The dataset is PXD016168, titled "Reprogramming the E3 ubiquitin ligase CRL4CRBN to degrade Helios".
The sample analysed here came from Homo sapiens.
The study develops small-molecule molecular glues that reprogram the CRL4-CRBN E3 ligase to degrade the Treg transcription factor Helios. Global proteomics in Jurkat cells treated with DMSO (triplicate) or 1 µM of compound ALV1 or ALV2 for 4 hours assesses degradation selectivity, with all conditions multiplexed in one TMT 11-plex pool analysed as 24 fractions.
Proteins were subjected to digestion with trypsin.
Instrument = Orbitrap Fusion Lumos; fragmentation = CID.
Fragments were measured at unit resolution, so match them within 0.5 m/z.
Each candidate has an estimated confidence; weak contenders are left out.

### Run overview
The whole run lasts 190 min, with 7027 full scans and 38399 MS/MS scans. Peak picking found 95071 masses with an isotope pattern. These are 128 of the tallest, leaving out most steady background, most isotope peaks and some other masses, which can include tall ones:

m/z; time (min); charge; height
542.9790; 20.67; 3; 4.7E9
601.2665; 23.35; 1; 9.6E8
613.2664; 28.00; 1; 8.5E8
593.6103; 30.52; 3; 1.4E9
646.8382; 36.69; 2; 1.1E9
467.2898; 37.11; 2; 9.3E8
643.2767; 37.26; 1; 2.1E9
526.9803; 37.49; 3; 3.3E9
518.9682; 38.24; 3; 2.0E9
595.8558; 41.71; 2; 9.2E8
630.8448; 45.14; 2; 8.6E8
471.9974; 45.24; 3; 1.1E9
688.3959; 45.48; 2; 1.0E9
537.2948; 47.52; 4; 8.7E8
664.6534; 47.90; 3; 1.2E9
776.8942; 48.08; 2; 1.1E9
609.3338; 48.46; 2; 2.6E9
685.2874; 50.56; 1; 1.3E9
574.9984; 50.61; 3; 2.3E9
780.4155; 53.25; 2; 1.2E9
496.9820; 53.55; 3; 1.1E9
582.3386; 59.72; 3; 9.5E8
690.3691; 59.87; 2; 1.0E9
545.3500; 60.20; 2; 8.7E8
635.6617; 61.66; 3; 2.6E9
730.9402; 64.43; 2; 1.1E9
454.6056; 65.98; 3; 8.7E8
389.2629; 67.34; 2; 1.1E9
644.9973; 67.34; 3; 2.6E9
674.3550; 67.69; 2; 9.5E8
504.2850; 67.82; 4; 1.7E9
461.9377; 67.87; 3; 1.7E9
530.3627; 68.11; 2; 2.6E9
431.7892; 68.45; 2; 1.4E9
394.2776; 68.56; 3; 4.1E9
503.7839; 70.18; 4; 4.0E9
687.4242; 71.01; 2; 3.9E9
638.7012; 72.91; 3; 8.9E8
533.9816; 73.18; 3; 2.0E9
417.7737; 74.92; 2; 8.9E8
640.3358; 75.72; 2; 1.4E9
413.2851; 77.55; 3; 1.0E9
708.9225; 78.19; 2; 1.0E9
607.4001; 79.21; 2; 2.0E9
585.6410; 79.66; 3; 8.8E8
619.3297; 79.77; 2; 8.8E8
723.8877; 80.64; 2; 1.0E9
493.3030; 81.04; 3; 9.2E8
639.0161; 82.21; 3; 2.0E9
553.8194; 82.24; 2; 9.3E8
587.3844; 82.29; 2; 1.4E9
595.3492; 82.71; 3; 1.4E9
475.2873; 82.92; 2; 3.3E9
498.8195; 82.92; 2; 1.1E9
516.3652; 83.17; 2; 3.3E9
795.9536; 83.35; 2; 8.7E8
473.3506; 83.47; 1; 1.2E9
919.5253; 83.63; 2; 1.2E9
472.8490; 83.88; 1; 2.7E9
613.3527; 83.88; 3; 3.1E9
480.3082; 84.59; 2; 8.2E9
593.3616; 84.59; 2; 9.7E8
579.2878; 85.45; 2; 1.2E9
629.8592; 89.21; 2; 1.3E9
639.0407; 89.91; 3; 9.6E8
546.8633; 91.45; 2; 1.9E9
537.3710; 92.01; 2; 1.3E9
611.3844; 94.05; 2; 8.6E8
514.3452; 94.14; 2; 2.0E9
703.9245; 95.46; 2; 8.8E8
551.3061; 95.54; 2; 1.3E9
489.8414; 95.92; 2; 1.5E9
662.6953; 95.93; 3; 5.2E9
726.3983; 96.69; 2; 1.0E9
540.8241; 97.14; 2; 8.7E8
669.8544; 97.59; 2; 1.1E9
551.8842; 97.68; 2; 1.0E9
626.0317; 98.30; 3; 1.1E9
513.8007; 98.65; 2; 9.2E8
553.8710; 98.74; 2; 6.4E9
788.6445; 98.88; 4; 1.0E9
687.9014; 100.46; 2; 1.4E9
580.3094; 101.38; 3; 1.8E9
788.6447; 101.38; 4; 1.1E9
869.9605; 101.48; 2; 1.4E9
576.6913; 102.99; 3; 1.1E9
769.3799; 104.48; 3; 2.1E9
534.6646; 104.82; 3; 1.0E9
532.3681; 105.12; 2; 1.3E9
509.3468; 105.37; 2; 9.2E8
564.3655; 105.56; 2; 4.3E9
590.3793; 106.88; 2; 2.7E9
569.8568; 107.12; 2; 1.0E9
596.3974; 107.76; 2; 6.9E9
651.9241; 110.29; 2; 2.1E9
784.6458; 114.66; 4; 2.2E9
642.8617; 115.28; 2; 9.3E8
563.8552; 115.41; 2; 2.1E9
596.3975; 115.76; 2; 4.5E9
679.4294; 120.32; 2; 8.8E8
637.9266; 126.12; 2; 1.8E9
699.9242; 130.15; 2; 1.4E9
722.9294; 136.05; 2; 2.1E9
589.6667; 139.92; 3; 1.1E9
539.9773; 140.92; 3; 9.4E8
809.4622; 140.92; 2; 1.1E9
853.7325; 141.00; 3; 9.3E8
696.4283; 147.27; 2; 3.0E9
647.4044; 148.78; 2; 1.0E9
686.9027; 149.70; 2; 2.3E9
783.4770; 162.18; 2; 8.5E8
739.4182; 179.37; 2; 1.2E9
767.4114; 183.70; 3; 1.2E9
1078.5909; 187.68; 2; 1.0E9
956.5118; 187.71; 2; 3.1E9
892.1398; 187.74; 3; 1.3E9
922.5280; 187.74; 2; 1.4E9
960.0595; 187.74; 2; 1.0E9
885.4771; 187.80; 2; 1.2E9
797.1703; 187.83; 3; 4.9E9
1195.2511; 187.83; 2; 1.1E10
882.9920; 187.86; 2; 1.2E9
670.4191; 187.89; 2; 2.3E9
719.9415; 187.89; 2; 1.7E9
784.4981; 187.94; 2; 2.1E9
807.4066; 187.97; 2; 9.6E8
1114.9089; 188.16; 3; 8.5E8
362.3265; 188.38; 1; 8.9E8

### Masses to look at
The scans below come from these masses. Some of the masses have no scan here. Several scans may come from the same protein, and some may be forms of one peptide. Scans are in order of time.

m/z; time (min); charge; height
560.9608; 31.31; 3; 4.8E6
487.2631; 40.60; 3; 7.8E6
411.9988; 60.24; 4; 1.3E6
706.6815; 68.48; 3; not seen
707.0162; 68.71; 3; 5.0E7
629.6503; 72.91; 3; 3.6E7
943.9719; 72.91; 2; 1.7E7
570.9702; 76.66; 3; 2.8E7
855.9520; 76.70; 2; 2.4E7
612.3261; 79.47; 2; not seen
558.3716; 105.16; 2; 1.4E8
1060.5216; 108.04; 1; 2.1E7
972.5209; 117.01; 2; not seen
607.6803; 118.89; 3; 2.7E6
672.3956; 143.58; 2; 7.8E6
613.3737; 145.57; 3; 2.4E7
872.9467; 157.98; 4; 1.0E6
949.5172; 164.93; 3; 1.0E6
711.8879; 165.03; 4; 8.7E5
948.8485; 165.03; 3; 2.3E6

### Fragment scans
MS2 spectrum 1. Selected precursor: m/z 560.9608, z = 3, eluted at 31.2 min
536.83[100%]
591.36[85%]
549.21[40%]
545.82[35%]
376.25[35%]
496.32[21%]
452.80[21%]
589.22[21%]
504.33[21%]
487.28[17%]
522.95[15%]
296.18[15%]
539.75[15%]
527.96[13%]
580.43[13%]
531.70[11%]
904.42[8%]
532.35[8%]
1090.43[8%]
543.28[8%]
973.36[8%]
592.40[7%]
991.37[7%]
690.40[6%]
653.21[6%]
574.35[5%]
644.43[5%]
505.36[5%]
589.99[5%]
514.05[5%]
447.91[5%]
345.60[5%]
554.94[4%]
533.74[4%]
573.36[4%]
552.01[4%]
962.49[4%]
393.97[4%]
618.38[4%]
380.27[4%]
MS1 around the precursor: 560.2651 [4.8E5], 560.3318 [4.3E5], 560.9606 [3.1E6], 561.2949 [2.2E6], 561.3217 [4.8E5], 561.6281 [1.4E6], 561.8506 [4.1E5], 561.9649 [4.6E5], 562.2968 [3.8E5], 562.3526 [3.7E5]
Ranked matches:
1) [TMT6plex]-YSM[Oxidation]YNSVSQK[TMT6plex] (near certain, 99%)
From: Cap-specific mRNA (nucleoside-2'-O-)-methyltransferase 1 (CMTR1, Q8N1G2)
Labelled peaks:
536.83	b7-H2O(2+)
591.36	y3
545.82	b7(2+)
376.25	y1
496.32	b6(2+)
452.80	b5(2+)
589.22	b8(2+)
504.33	y2
487.28	y2-NH3 or b6-H2O(2+)
296.18	y3(2+)
527.96	y7(2+)
580.43	b8-H2O(2+)
904.42	b5
1090.43	b7
973.36	b6-H2O
991.37	b6
690.40	y4
653.21	b9(2+)
574.35	y3-NH3
644.43	b9-H2O(2+)
505.36	y2 13C
345.60	y4(2+)
554.94	prec-H2O(3+)
573.36	y3-H2O
380.27	y5-H2O(2+)

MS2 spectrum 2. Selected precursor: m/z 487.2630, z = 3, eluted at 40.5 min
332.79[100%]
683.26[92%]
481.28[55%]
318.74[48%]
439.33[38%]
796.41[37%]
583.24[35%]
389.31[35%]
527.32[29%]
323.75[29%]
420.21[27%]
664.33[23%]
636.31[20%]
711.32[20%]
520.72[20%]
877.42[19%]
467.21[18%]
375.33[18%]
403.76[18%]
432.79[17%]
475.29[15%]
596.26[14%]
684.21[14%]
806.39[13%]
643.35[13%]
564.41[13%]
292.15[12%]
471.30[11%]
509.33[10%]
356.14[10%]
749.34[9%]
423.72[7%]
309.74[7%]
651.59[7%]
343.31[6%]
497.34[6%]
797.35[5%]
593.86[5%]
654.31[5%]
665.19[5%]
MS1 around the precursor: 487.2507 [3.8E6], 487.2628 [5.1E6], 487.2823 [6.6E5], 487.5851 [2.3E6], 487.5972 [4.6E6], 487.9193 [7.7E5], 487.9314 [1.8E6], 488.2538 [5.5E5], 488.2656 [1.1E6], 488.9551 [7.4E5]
Ranked matches:
1) [TMT6plex]-LPSHLSEYER (near certain, 99%)
From: Cell cycle checkpoint protein RAD17 (RAD17, O75943)
Labelled peaks:
332.79	b4(2+)
683.26	y5
481.28	prec-H2O(3+)
796.41	y6
389.31	b5(2+)
527.32	b3
664.33	b4
467.21	y3
432.79	b6(2+)
596.26	y4
684.21	y5 13C
643.35	b9(2+)
509.33	b3-H2O
423.72	b6-H2O(2+)
343.31	b1
497.34	b7(2+)
797.35	y6 13C
665.19	b4 13C

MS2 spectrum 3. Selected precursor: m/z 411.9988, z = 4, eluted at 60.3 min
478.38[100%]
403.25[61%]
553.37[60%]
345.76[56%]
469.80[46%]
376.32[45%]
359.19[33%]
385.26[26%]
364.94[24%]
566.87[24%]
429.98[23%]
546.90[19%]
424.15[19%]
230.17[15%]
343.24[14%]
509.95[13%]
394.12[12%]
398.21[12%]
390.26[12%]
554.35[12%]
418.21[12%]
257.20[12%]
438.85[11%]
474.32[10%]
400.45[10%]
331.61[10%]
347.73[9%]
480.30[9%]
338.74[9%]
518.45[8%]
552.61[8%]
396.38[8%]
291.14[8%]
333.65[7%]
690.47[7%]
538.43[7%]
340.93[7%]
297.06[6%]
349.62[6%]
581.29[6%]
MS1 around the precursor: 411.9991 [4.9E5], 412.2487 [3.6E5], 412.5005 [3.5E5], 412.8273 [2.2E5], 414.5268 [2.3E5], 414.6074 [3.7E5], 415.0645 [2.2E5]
Ranked matches:
1) [TMT6plex]-IPLHWAANHK[TMT6plex] (near certain, 99%)
From: Inversin (INVS, Q9Y283)
Labelled peaks:
478.38	y6(2+)
553.37	b3
345.76	b4(2+)
376.32	y1
385.26	y5(2+)
566.87	b8(2+)
429.98	b5-H2O(2+)
546.90	y7(2+)
424.15	b9(3+)
343.24	b1
509.95	b7(2+)
554.35	b3 13C
257.20	y2(2+) or y5(3+)
438.85	b5(2+)
474.32	b6(2+)
690.47	b4
349.62	y4(2+)

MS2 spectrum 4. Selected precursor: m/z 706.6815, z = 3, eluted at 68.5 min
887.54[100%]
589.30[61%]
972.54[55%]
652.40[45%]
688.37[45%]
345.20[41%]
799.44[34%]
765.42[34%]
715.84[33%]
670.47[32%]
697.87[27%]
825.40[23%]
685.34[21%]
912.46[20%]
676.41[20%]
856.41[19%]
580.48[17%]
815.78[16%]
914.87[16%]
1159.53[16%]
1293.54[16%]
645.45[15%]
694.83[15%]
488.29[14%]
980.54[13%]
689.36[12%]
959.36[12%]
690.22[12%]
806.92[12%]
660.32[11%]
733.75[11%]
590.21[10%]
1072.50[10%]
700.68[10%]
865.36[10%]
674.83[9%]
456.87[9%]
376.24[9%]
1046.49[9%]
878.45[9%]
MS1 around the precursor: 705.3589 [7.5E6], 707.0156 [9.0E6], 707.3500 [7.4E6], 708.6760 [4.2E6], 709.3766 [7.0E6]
Ranked matches:
1) [TMT6plex]-DPPLFC[Carbamidomethyl]SC[Carbamidomethyl]SHVTVVDR (near certain, 99%)
From: STAM-binding protein (STAMBP, O95630)
Labelled peaks:
887.54	y15(2+)
589.30	y5
972.54	b15(2+)
652.40	b4
688.37	y6
345.20	b1
799.44	b5
765.42	b11(2+)
715.84	b10(2+)
825.40	y7
912.46	y8
856.41	b13-H2O(2+)
580.48	y10(2+)
815.78	b12(2+)
914.87	b14(2+)
1159.53	y10
1293.54	b9
488.29	y4
689.36	y6 13C
959.36	b6
806.92	b12-H2O(2+)
660.32	y11(2+)
733.75	y12(2+)
590.21	y5 13C
1072.50	y9
700.68	prec-H2O(3+)
865.36	b13(2+)
456.87	y8(2+)
1046.49	b7
878.45	y15-H2O(2+)

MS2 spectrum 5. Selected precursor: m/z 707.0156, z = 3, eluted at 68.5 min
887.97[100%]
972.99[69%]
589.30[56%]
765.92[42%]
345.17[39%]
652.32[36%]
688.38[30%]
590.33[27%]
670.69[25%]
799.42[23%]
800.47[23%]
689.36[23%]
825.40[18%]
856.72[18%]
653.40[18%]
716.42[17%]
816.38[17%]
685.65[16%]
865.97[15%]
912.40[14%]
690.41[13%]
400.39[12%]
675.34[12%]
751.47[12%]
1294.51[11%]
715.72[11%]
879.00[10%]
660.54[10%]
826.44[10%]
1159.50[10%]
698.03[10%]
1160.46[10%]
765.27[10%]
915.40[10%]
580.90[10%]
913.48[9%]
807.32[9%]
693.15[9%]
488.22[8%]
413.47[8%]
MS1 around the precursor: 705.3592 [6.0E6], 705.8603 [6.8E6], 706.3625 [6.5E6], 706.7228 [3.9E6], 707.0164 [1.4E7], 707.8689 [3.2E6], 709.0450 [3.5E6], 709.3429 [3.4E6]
Ranked matches:
1) [TMT6plex]-DPPLFC[Carbamidomethyl]SC[Carbamidomethyl]SHVTVVDR at M+1 (near certain, 99%)
From: STAM-binding protein (STAMBP, O95630)
Labelled peaks:
589.30	y5
345.17	b1
652.32	b4
688.38	y6
590.33	y5 13C
799.42	b5
825.40	y7
653.40	b4 13C
816.38	b12(2+)
912.40	y8
400.39	b5(2+)
715.72	b10(2+)
660.54	y11(2+)
826.44	y7 13C
1159.50	y10
765.27	b11(2+)
915.40	b14(2+)
913.48	y8 13C
488.22	y4
413.47	y7(2+)

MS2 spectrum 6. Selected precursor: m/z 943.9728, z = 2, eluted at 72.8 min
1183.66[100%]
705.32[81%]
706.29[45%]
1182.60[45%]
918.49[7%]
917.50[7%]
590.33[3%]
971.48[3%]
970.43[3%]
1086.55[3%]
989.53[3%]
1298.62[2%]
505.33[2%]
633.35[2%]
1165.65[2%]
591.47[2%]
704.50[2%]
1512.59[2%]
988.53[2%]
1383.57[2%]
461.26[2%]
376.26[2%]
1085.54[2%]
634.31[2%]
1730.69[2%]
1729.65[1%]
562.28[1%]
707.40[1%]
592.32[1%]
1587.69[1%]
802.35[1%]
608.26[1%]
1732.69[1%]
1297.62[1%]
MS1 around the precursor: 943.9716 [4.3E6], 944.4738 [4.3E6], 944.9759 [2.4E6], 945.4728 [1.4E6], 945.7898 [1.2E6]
Ranked matches:
1) [TMT6plex]-AC[Carbamidomethyl]EDPPAPWEEK[TMT6plex] (near certain, 99%)
From: Centromere protein P (CENPP, Q6IPU0)
Labelled peaks:
705.32	b4
706.29	b4 13C
1182.60	y8
917.50	y5
590.33	b3
971.48	y6-NH3
970.43	b7
505.33	y2
1165.65	y8-NH3
461.26	b2
376.26	y1
634.31	y3
562.28	a3

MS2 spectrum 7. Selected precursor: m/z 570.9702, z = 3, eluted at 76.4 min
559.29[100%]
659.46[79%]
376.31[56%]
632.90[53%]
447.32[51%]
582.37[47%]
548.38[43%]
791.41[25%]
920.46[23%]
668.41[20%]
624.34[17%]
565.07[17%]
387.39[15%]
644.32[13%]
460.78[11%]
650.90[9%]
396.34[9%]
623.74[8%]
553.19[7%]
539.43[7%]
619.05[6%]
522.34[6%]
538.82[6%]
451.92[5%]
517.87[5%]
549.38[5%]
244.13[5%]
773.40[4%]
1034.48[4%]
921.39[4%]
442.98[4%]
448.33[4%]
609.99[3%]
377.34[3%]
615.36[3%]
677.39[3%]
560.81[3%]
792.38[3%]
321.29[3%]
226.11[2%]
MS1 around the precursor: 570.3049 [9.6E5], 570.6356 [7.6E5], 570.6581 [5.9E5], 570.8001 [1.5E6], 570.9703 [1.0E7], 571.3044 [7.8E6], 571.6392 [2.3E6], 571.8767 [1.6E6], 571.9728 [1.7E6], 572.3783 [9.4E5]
Ranked matches:
1) [TMT6plex]-DLDAFENETAK[TMT6plex] (near certain, 99%)
From: Chromodomain-helicase-DNA-binding protein 1-like (CHD1L, Q86WJ1)
Labelled peaks:
659.46	b10-H2O(2+)
376.31	y1
632.90	b9(2+)
447.32	y2
582.37	b8(2+)
548.38	y3
791.41	y5 or b5
920.46	y6 or b6
668.41	b10(2+)
565.07	prec-H2O(3+)
387.39	b5-H2O(2+) or y5-H2O(2+)
644.32	b4
460.78	y6(2+) or b6(2+)
396.34	y5(2+) or b5(2+)
623.74	b9-H2O(2+)
517.87	b7(2+)
549.38	y3 13C
1034.48	b7
448.33	y2 13C
377.34	y1 13C
677.39	y4
560.81	y8-H2O(2+)

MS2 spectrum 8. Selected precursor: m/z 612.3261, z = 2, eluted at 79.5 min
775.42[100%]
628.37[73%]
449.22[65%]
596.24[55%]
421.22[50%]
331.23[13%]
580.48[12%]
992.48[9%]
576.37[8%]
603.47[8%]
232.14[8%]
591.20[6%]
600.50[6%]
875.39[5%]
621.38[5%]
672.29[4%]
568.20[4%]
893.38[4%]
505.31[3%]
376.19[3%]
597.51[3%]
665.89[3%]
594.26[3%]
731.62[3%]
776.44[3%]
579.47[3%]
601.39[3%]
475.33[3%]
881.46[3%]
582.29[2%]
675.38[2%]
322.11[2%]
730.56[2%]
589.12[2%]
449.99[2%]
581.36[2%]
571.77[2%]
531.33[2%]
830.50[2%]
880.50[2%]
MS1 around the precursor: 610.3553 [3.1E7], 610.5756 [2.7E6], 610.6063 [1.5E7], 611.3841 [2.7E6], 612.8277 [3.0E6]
Ranked matches:
1) [TMT6plex]-LTGTSSDTGR (long shot, 30%)
From: Regulatory solute carrier protein family 1 member 1 (RSC1A1, Q92681), if the peptide is right
Labelled peaks:
992.48	b8
603.47	prec-H2O(2+)
232.14	y2
881.46	y9

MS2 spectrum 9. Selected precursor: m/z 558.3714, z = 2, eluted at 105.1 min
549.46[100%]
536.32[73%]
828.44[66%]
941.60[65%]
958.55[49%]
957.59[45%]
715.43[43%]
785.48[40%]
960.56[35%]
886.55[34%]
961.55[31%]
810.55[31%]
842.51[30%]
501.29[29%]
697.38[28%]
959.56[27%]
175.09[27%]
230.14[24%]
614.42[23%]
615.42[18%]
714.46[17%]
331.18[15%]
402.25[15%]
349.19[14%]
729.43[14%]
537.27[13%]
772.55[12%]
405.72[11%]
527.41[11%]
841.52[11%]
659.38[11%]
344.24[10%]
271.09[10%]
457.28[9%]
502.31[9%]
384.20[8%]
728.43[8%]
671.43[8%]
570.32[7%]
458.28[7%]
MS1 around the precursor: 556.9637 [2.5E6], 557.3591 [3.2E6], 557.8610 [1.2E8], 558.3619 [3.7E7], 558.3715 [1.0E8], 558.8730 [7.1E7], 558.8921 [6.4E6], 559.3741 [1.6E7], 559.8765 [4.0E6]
Ranked matches:
1) [TMT6plex]-TAVLTLIR (near certain, 99%)
From: Transforming acidic coiled-coil-containing protein 1 (TACC1, O75410)
Labelled peaks:
549.46	prec-H2O(2+)
828.44	b6
941.60	b7
715.43	b5
785.48	y7
810.55	b6-H2O
501.29	b3
697.38	b5-H2O or y6-NH3
175.09	y1
614.42	b4
615.42	y5
714.46	y6
331.18	b1
402.25	b2
271.09	y2-NH3
502.31	y4

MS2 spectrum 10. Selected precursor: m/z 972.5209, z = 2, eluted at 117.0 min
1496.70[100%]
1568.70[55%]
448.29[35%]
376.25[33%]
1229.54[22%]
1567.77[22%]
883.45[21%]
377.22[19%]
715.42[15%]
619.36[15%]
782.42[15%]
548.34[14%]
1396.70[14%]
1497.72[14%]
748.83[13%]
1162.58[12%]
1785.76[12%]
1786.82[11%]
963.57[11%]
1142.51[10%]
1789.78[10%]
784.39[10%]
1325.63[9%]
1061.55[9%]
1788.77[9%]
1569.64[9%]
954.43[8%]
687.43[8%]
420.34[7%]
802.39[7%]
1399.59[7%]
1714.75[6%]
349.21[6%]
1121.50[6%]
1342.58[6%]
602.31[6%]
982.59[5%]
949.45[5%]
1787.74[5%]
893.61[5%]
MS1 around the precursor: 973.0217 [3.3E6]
Ranked matches:
1) [TMT6plex]-FAPGLSC[Carbamidomethyl]VTYAGDK[TMT6plex] (near certain, 99%)
From: Chromodomain-helicase-DNA-binding protein 1-like (CHD1L, Q86WJ1)
Labelled peaks:
1496.70	y12
1568.70	b13
448.29	b2
376.25	y1
1229.54	y9
1567.77	y13
883.45	y6
377.22	b1
715.42	b5
619.36	y4
782.42	y5
548.34	y3
1396.70	b11
1497.72	y12 13C
748.83	y12(2+)
1162.58	b9
963.57	prec-H2O(2+)
1142.51	y8
784.39	b6-H2O
1325.63	b10
1061.55	b8
1569.64	b13 13C
687.43	a5
420.34	a2
802.39	b6
1399.59	y11
349.21	a1
1342.58	y10
982.59	y7

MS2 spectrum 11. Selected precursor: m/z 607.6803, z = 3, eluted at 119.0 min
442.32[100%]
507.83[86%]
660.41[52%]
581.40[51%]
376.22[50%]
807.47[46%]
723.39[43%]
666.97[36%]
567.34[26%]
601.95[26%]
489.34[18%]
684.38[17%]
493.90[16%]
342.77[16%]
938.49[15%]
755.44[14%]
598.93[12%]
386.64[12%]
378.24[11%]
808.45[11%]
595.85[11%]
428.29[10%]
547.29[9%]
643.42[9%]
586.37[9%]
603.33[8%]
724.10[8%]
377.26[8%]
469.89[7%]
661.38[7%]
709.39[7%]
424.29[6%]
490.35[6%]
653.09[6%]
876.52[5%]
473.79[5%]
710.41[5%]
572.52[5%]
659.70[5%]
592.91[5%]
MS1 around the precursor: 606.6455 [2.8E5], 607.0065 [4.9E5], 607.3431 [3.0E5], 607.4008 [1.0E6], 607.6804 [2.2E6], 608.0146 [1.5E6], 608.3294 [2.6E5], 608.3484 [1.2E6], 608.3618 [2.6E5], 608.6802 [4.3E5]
Ranked matches:
1) [TMT6plex]-FLGHAQMFGNIK[TMT6plex] (near certain, 99%)
From: Phosphatidylinositol 4-phosphate 3-kinase C2 domain-containing subunit beta (PIK3C2B, O00750)
Labelled peaks:
442.32	b6(2+)
507.83	b7(2+)
660.41	y4
581.40	b8(2+)
376.22	y1
807.47	y5
723.39	b11(2+) or y11(2+)
666.97	b10(2+)
601.95	prec-H2O(3+)
489.34	y2
684.38	b4
342.77	b4(2+)
938.49	y6
755.44	b5
378.24	b5(2+)
808.45	y5 13C
547.29	b3
643.42	y4-NH3
586.37	y3-NH3
603.33	y3
377.26	b1
469.89	y6(2+)
661.38	y4 13C
490.35	b2
572.52	b8-H2O(2+)

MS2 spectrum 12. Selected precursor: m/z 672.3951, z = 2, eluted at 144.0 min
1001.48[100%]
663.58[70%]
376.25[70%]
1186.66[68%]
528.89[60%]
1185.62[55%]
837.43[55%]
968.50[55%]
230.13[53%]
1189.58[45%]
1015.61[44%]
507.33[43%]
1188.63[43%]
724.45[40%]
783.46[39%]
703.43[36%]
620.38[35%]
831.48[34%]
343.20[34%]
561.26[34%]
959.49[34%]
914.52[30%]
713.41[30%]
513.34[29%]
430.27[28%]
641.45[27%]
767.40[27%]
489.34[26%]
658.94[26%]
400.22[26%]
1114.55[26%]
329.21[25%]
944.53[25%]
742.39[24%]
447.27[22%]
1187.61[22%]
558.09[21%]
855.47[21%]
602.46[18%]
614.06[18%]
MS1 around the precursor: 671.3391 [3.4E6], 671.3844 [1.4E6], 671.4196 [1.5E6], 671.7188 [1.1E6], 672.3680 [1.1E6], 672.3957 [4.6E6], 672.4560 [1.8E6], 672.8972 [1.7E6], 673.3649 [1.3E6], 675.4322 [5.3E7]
Ranked matches:
1) [TMT6plex]-LSMYLMK[TMT6plex] (near certain, 99%)
From: Sulfide:quinone oxidoreductase, mitochondrial (SQOR, Q9Y6N5)
Labelled peaks:
1001.48	y6
663.58	prec-H2O(2+)
376.25	y1
837.43	b5
968.50	b6
507.33	y2
724.45	b4
783.46	y4
620.38	y3
343.20	b1
561.26	b3
914.52	y5
430.27	b2
489.34	y2-H2O
602.46	y3-H2O

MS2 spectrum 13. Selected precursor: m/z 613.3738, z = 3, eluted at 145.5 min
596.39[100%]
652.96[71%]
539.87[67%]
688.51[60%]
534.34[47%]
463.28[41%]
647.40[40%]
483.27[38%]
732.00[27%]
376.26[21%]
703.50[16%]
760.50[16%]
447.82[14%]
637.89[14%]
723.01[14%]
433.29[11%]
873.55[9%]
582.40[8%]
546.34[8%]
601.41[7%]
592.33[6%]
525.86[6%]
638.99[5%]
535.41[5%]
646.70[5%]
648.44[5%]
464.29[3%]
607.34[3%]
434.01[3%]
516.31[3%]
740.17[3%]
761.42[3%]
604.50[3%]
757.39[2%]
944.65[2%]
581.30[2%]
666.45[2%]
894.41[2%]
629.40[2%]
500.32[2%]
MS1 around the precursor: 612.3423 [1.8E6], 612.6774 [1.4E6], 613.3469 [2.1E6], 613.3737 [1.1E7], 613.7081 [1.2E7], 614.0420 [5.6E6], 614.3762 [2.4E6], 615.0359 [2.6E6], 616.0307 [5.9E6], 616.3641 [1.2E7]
Ranked matches:
1) [TMT6plex]-NGLWGHALLLASK[TMT6plex] (near certain, 99%)
From: Protein transport protein Sec16A (SEC16A, O15027)
Labelled peaks:
596.39	b9(2+)
652.96	b10(2+)
539.87	b8(2+)
688.51	b11(2+)
534.34	y3
463.28	y2
647.40	y4
483.27	b7(2+)
732.00	b12(2+)
376.26	y1
760.50	y5
447.82	b6(2+)
723.01	b12-H2O(2+)
873.55	y6
535.41	y3 13C
648.44	y4 13C
464.29	y2 13C
516.31	y3-H2O
761.42	y5 13C
757.39	b5
944.65	y7
894.41	b6
629.40	y4-H2O

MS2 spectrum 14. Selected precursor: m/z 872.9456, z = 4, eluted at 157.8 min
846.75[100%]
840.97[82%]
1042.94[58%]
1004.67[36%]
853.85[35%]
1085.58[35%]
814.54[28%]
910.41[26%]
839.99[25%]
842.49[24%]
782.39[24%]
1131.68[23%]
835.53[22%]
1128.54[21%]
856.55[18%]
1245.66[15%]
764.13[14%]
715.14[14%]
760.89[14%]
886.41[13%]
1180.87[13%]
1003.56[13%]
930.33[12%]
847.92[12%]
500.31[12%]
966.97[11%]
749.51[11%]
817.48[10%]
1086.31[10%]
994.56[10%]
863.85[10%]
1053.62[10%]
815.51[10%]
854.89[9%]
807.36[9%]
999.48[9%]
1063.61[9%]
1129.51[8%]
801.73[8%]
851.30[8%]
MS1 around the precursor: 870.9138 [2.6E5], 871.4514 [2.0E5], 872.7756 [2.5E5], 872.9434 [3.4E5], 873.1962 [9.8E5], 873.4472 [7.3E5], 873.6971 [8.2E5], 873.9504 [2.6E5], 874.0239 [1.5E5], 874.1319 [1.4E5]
Ranked matches:
1) [TMT6plex]-ELENGNLEVGVHIADVSHFIRPGNALDQES (near certain, 99%)
From: Exosome complex exonuclease RRP44 (DIS3, Q9Y2L1)
Labelled peaks:
1042.94	b27(3+)
1004.67	b26(3+)
853.85	b21(3+)
1085.58	b28(3+)
910.41	b15(2+)
1131.68	y21(2+)
835.53	y15(2+)
1128.54	b8
1245.66	y23(2+)
764.13	b19(3+)
715.14	b4 or b18(3+)
760.89	b12(2+)
886.41	b6
1003.56	b17(2+)
930.33	y9
966.97	b25(3+)
817.48	b13(2+)
1086.31	y10
994.56	b17-H2O(2+)
1053.62	y19(2+)
999.48	b7
1129.51	b8 13C

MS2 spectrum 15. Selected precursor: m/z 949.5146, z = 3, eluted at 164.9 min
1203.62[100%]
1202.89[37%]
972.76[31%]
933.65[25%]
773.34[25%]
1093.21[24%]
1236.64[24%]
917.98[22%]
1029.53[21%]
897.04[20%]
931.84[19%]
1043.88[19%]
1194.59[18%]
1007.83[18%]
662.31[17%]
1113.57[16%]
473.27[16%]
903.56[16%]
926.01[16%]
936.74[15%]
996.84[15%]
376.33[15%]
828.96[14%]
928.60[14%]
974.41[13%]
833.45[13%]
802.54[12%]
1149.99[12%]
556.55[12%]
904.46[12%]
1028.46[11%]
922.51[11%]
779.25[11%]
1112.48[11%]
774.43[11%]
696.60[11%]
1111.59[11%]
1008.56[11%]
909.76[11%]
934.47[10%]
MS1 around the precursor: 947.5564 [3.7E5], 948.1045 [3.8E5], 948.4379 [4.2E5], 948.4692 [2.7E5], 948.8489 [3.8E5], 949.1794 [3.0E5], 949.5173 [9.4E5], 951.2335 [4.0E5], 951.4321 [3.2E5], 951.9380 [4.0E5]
Ranked matches:
1) [TMT6plex]-SENLLFAGSSLASQVHAAAVNGDK[TMT6plex] at M+2 (toss-up, 50%)
2) [TMT6plex]-SEN[Deamidated]LLFAGSSLASQVHAAAVNGDK[TMT6plex] at M+1 (long shot, 30%)
The 1 Da shift has two readings: isotope or deamidation.
From: Inversin (INVS, Q9Y283), if the peptide is right
Labelled peaks (best match):
933.65	b6
662.31	y4
473.27	y2-H2O
903.56	y7
376.33	y1
974.41	y8
556.55	y9(2+)
904.46	y7 13C
1111.59	y9
934.47	b6 13C

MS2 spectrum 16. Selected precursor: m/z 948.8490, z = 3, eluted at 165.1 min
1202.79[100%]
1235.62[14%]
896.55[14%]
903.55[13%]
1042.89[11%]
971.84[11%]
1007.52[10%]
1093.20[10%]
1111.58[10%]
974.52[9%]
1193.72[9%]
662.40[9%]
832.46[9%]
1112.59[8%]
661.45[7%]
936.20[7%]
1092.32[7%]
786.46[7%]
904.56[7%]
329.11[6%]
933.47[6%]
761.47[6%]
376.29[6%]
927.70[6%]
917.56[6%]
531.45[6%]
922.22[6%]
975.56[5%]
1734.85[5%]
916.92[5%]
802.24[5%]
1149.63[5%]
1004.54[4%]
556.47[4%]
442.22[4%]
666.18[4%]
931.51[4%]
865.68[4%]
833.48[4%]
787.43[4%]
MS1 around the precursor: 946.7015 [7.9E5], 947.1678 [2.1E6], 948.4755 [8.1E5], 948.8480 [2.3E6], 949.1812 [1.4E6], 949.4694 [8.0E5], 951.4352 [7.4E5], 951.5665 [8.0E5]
Ranked matches:
1) [TMT6plex]-SENLLFAGSSLASQVHAAAVNGDK[TMT6plex] (very likely, 90%)
From: Inversin (INVS, Q9Y283)
Labelled peaks:
1235.62	b10
903.55	y7
1042.89	b19(2+)
971.84	b17(2+)
1007.52	b18(2+)
1111.58	y9
974.52	y8
1193.72	y10-NH3
662.40	y4
832.46	y6
1112.59	y9 13C
936.20	b16(2+)
1092.32	b20(2+)
786.46	b5
904.56	y7 13C
933.47	b6
761.47	y5
376.29	y1
975.56	y8 13C
1004.54	b7
556.47	y9(2+)
833.48	y6 13C
787.43	b5 13C

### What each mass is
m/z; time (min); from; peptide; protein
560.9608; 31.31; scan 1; [TMT6plex]-YSM[Oxidation]YNSVSQK[TMT6plex]; CMTR1
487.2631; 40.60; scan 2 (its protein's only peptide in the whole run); [TMT6plex]-LPSHLSEYER; RAD17 (rests on one peptide)
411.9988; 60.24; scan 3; [TMT6plex]-IPLHWAANHK[TMT6plex]; INVS
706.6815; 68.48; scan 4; [TMT6plex]-DPPLFC[Carbamidomethyl]SC[Carbamidomethyl]SHVTVVDR; STAMBP
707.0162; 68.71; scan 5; [TMT6plex]-DPPLFC[Carbamidomethyl]SC[Carbamidomethyl]SHVTVVDR at M+1; STAMBP
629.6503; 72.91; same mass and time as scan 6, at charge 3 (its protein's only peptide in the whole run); [TMT6plex]-AC[Carbamidomethyl]EDPPAPWEEK[TMT6plex]; CENPP (rests on one peptide)
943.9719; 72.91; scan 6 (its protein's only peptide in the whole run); [TMT6plex]-AC[Carbamidomethyl]EDPPAPWEEK[TMT6plex]; CENPP (rests on one peptide)
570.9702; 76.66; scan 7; [TMT6plex]-DLDAFENETAK[TMT6plex]; CHD1L
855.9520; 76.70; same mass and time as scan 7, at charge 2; [TMT6plex]-DLDAFENETAK[TMT6plex]; CHD1L
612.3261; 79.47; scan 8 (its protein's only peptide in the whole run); [TMT6plex]-LTGTSSDTGR (only a guess); RSC1A1, if the peptide is right (rests on one peptide)
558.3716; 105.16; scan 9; [TMT6plex]-TAVLTLIR; TACC1
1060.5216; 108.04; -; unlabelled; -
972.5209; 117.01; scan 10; [TMT6plex]-FAPGLSC[Carbamidomethyl]VTYAGDK[TMT6plex]; CHD1L
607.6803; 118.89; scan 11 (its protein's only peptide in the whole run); [TMT6plex]-FLGHAQMFGNIK[TMT6plex]; PIK3C2B (rests on one peptide)
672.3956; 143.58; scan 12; [TMT6plex]-LSMYLMK[TMT6plex]; SQOR
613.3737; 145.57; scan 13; [TMT6plex]-NGLWGHALLLASK[TMT6plex]; SEC16A
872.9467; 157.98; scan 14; [TMT6plex]-ELENGNLEVGVHIADVSHFIRPGNALDQES; DIS3
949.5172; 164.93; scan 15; [TMT6plex]-SENLLFAGSSLASQVHAAAVNGDK[TMT6plex] at M+2 (only a guess); INVS, if the peptide is right
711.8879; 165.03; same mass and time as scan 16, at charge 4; [TMT6plex]-SENLLFAGSSLASQVHAAAVNGDK[TMT6plex]; INVS
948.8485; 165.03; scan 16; [TMT6plex]-SENLLFAGSSLASQVHAAAVNGDK[TMT6plex]; INVS

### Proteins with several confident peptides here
- Scans 3 and 16: 2 peptides of Inversin (INVS, Q9Y283). These scans cover residues 4-27 and 184-193 of its 1065 residues. Scan 15 may belong here too.
- Scans 7 and 10: 2 peptides of Chromodomain-helicase-DNA-binding protein 1-like (CHD1L, Q86WJ1). These scans cover residues 117-130 and 297-307 of its 897 residues.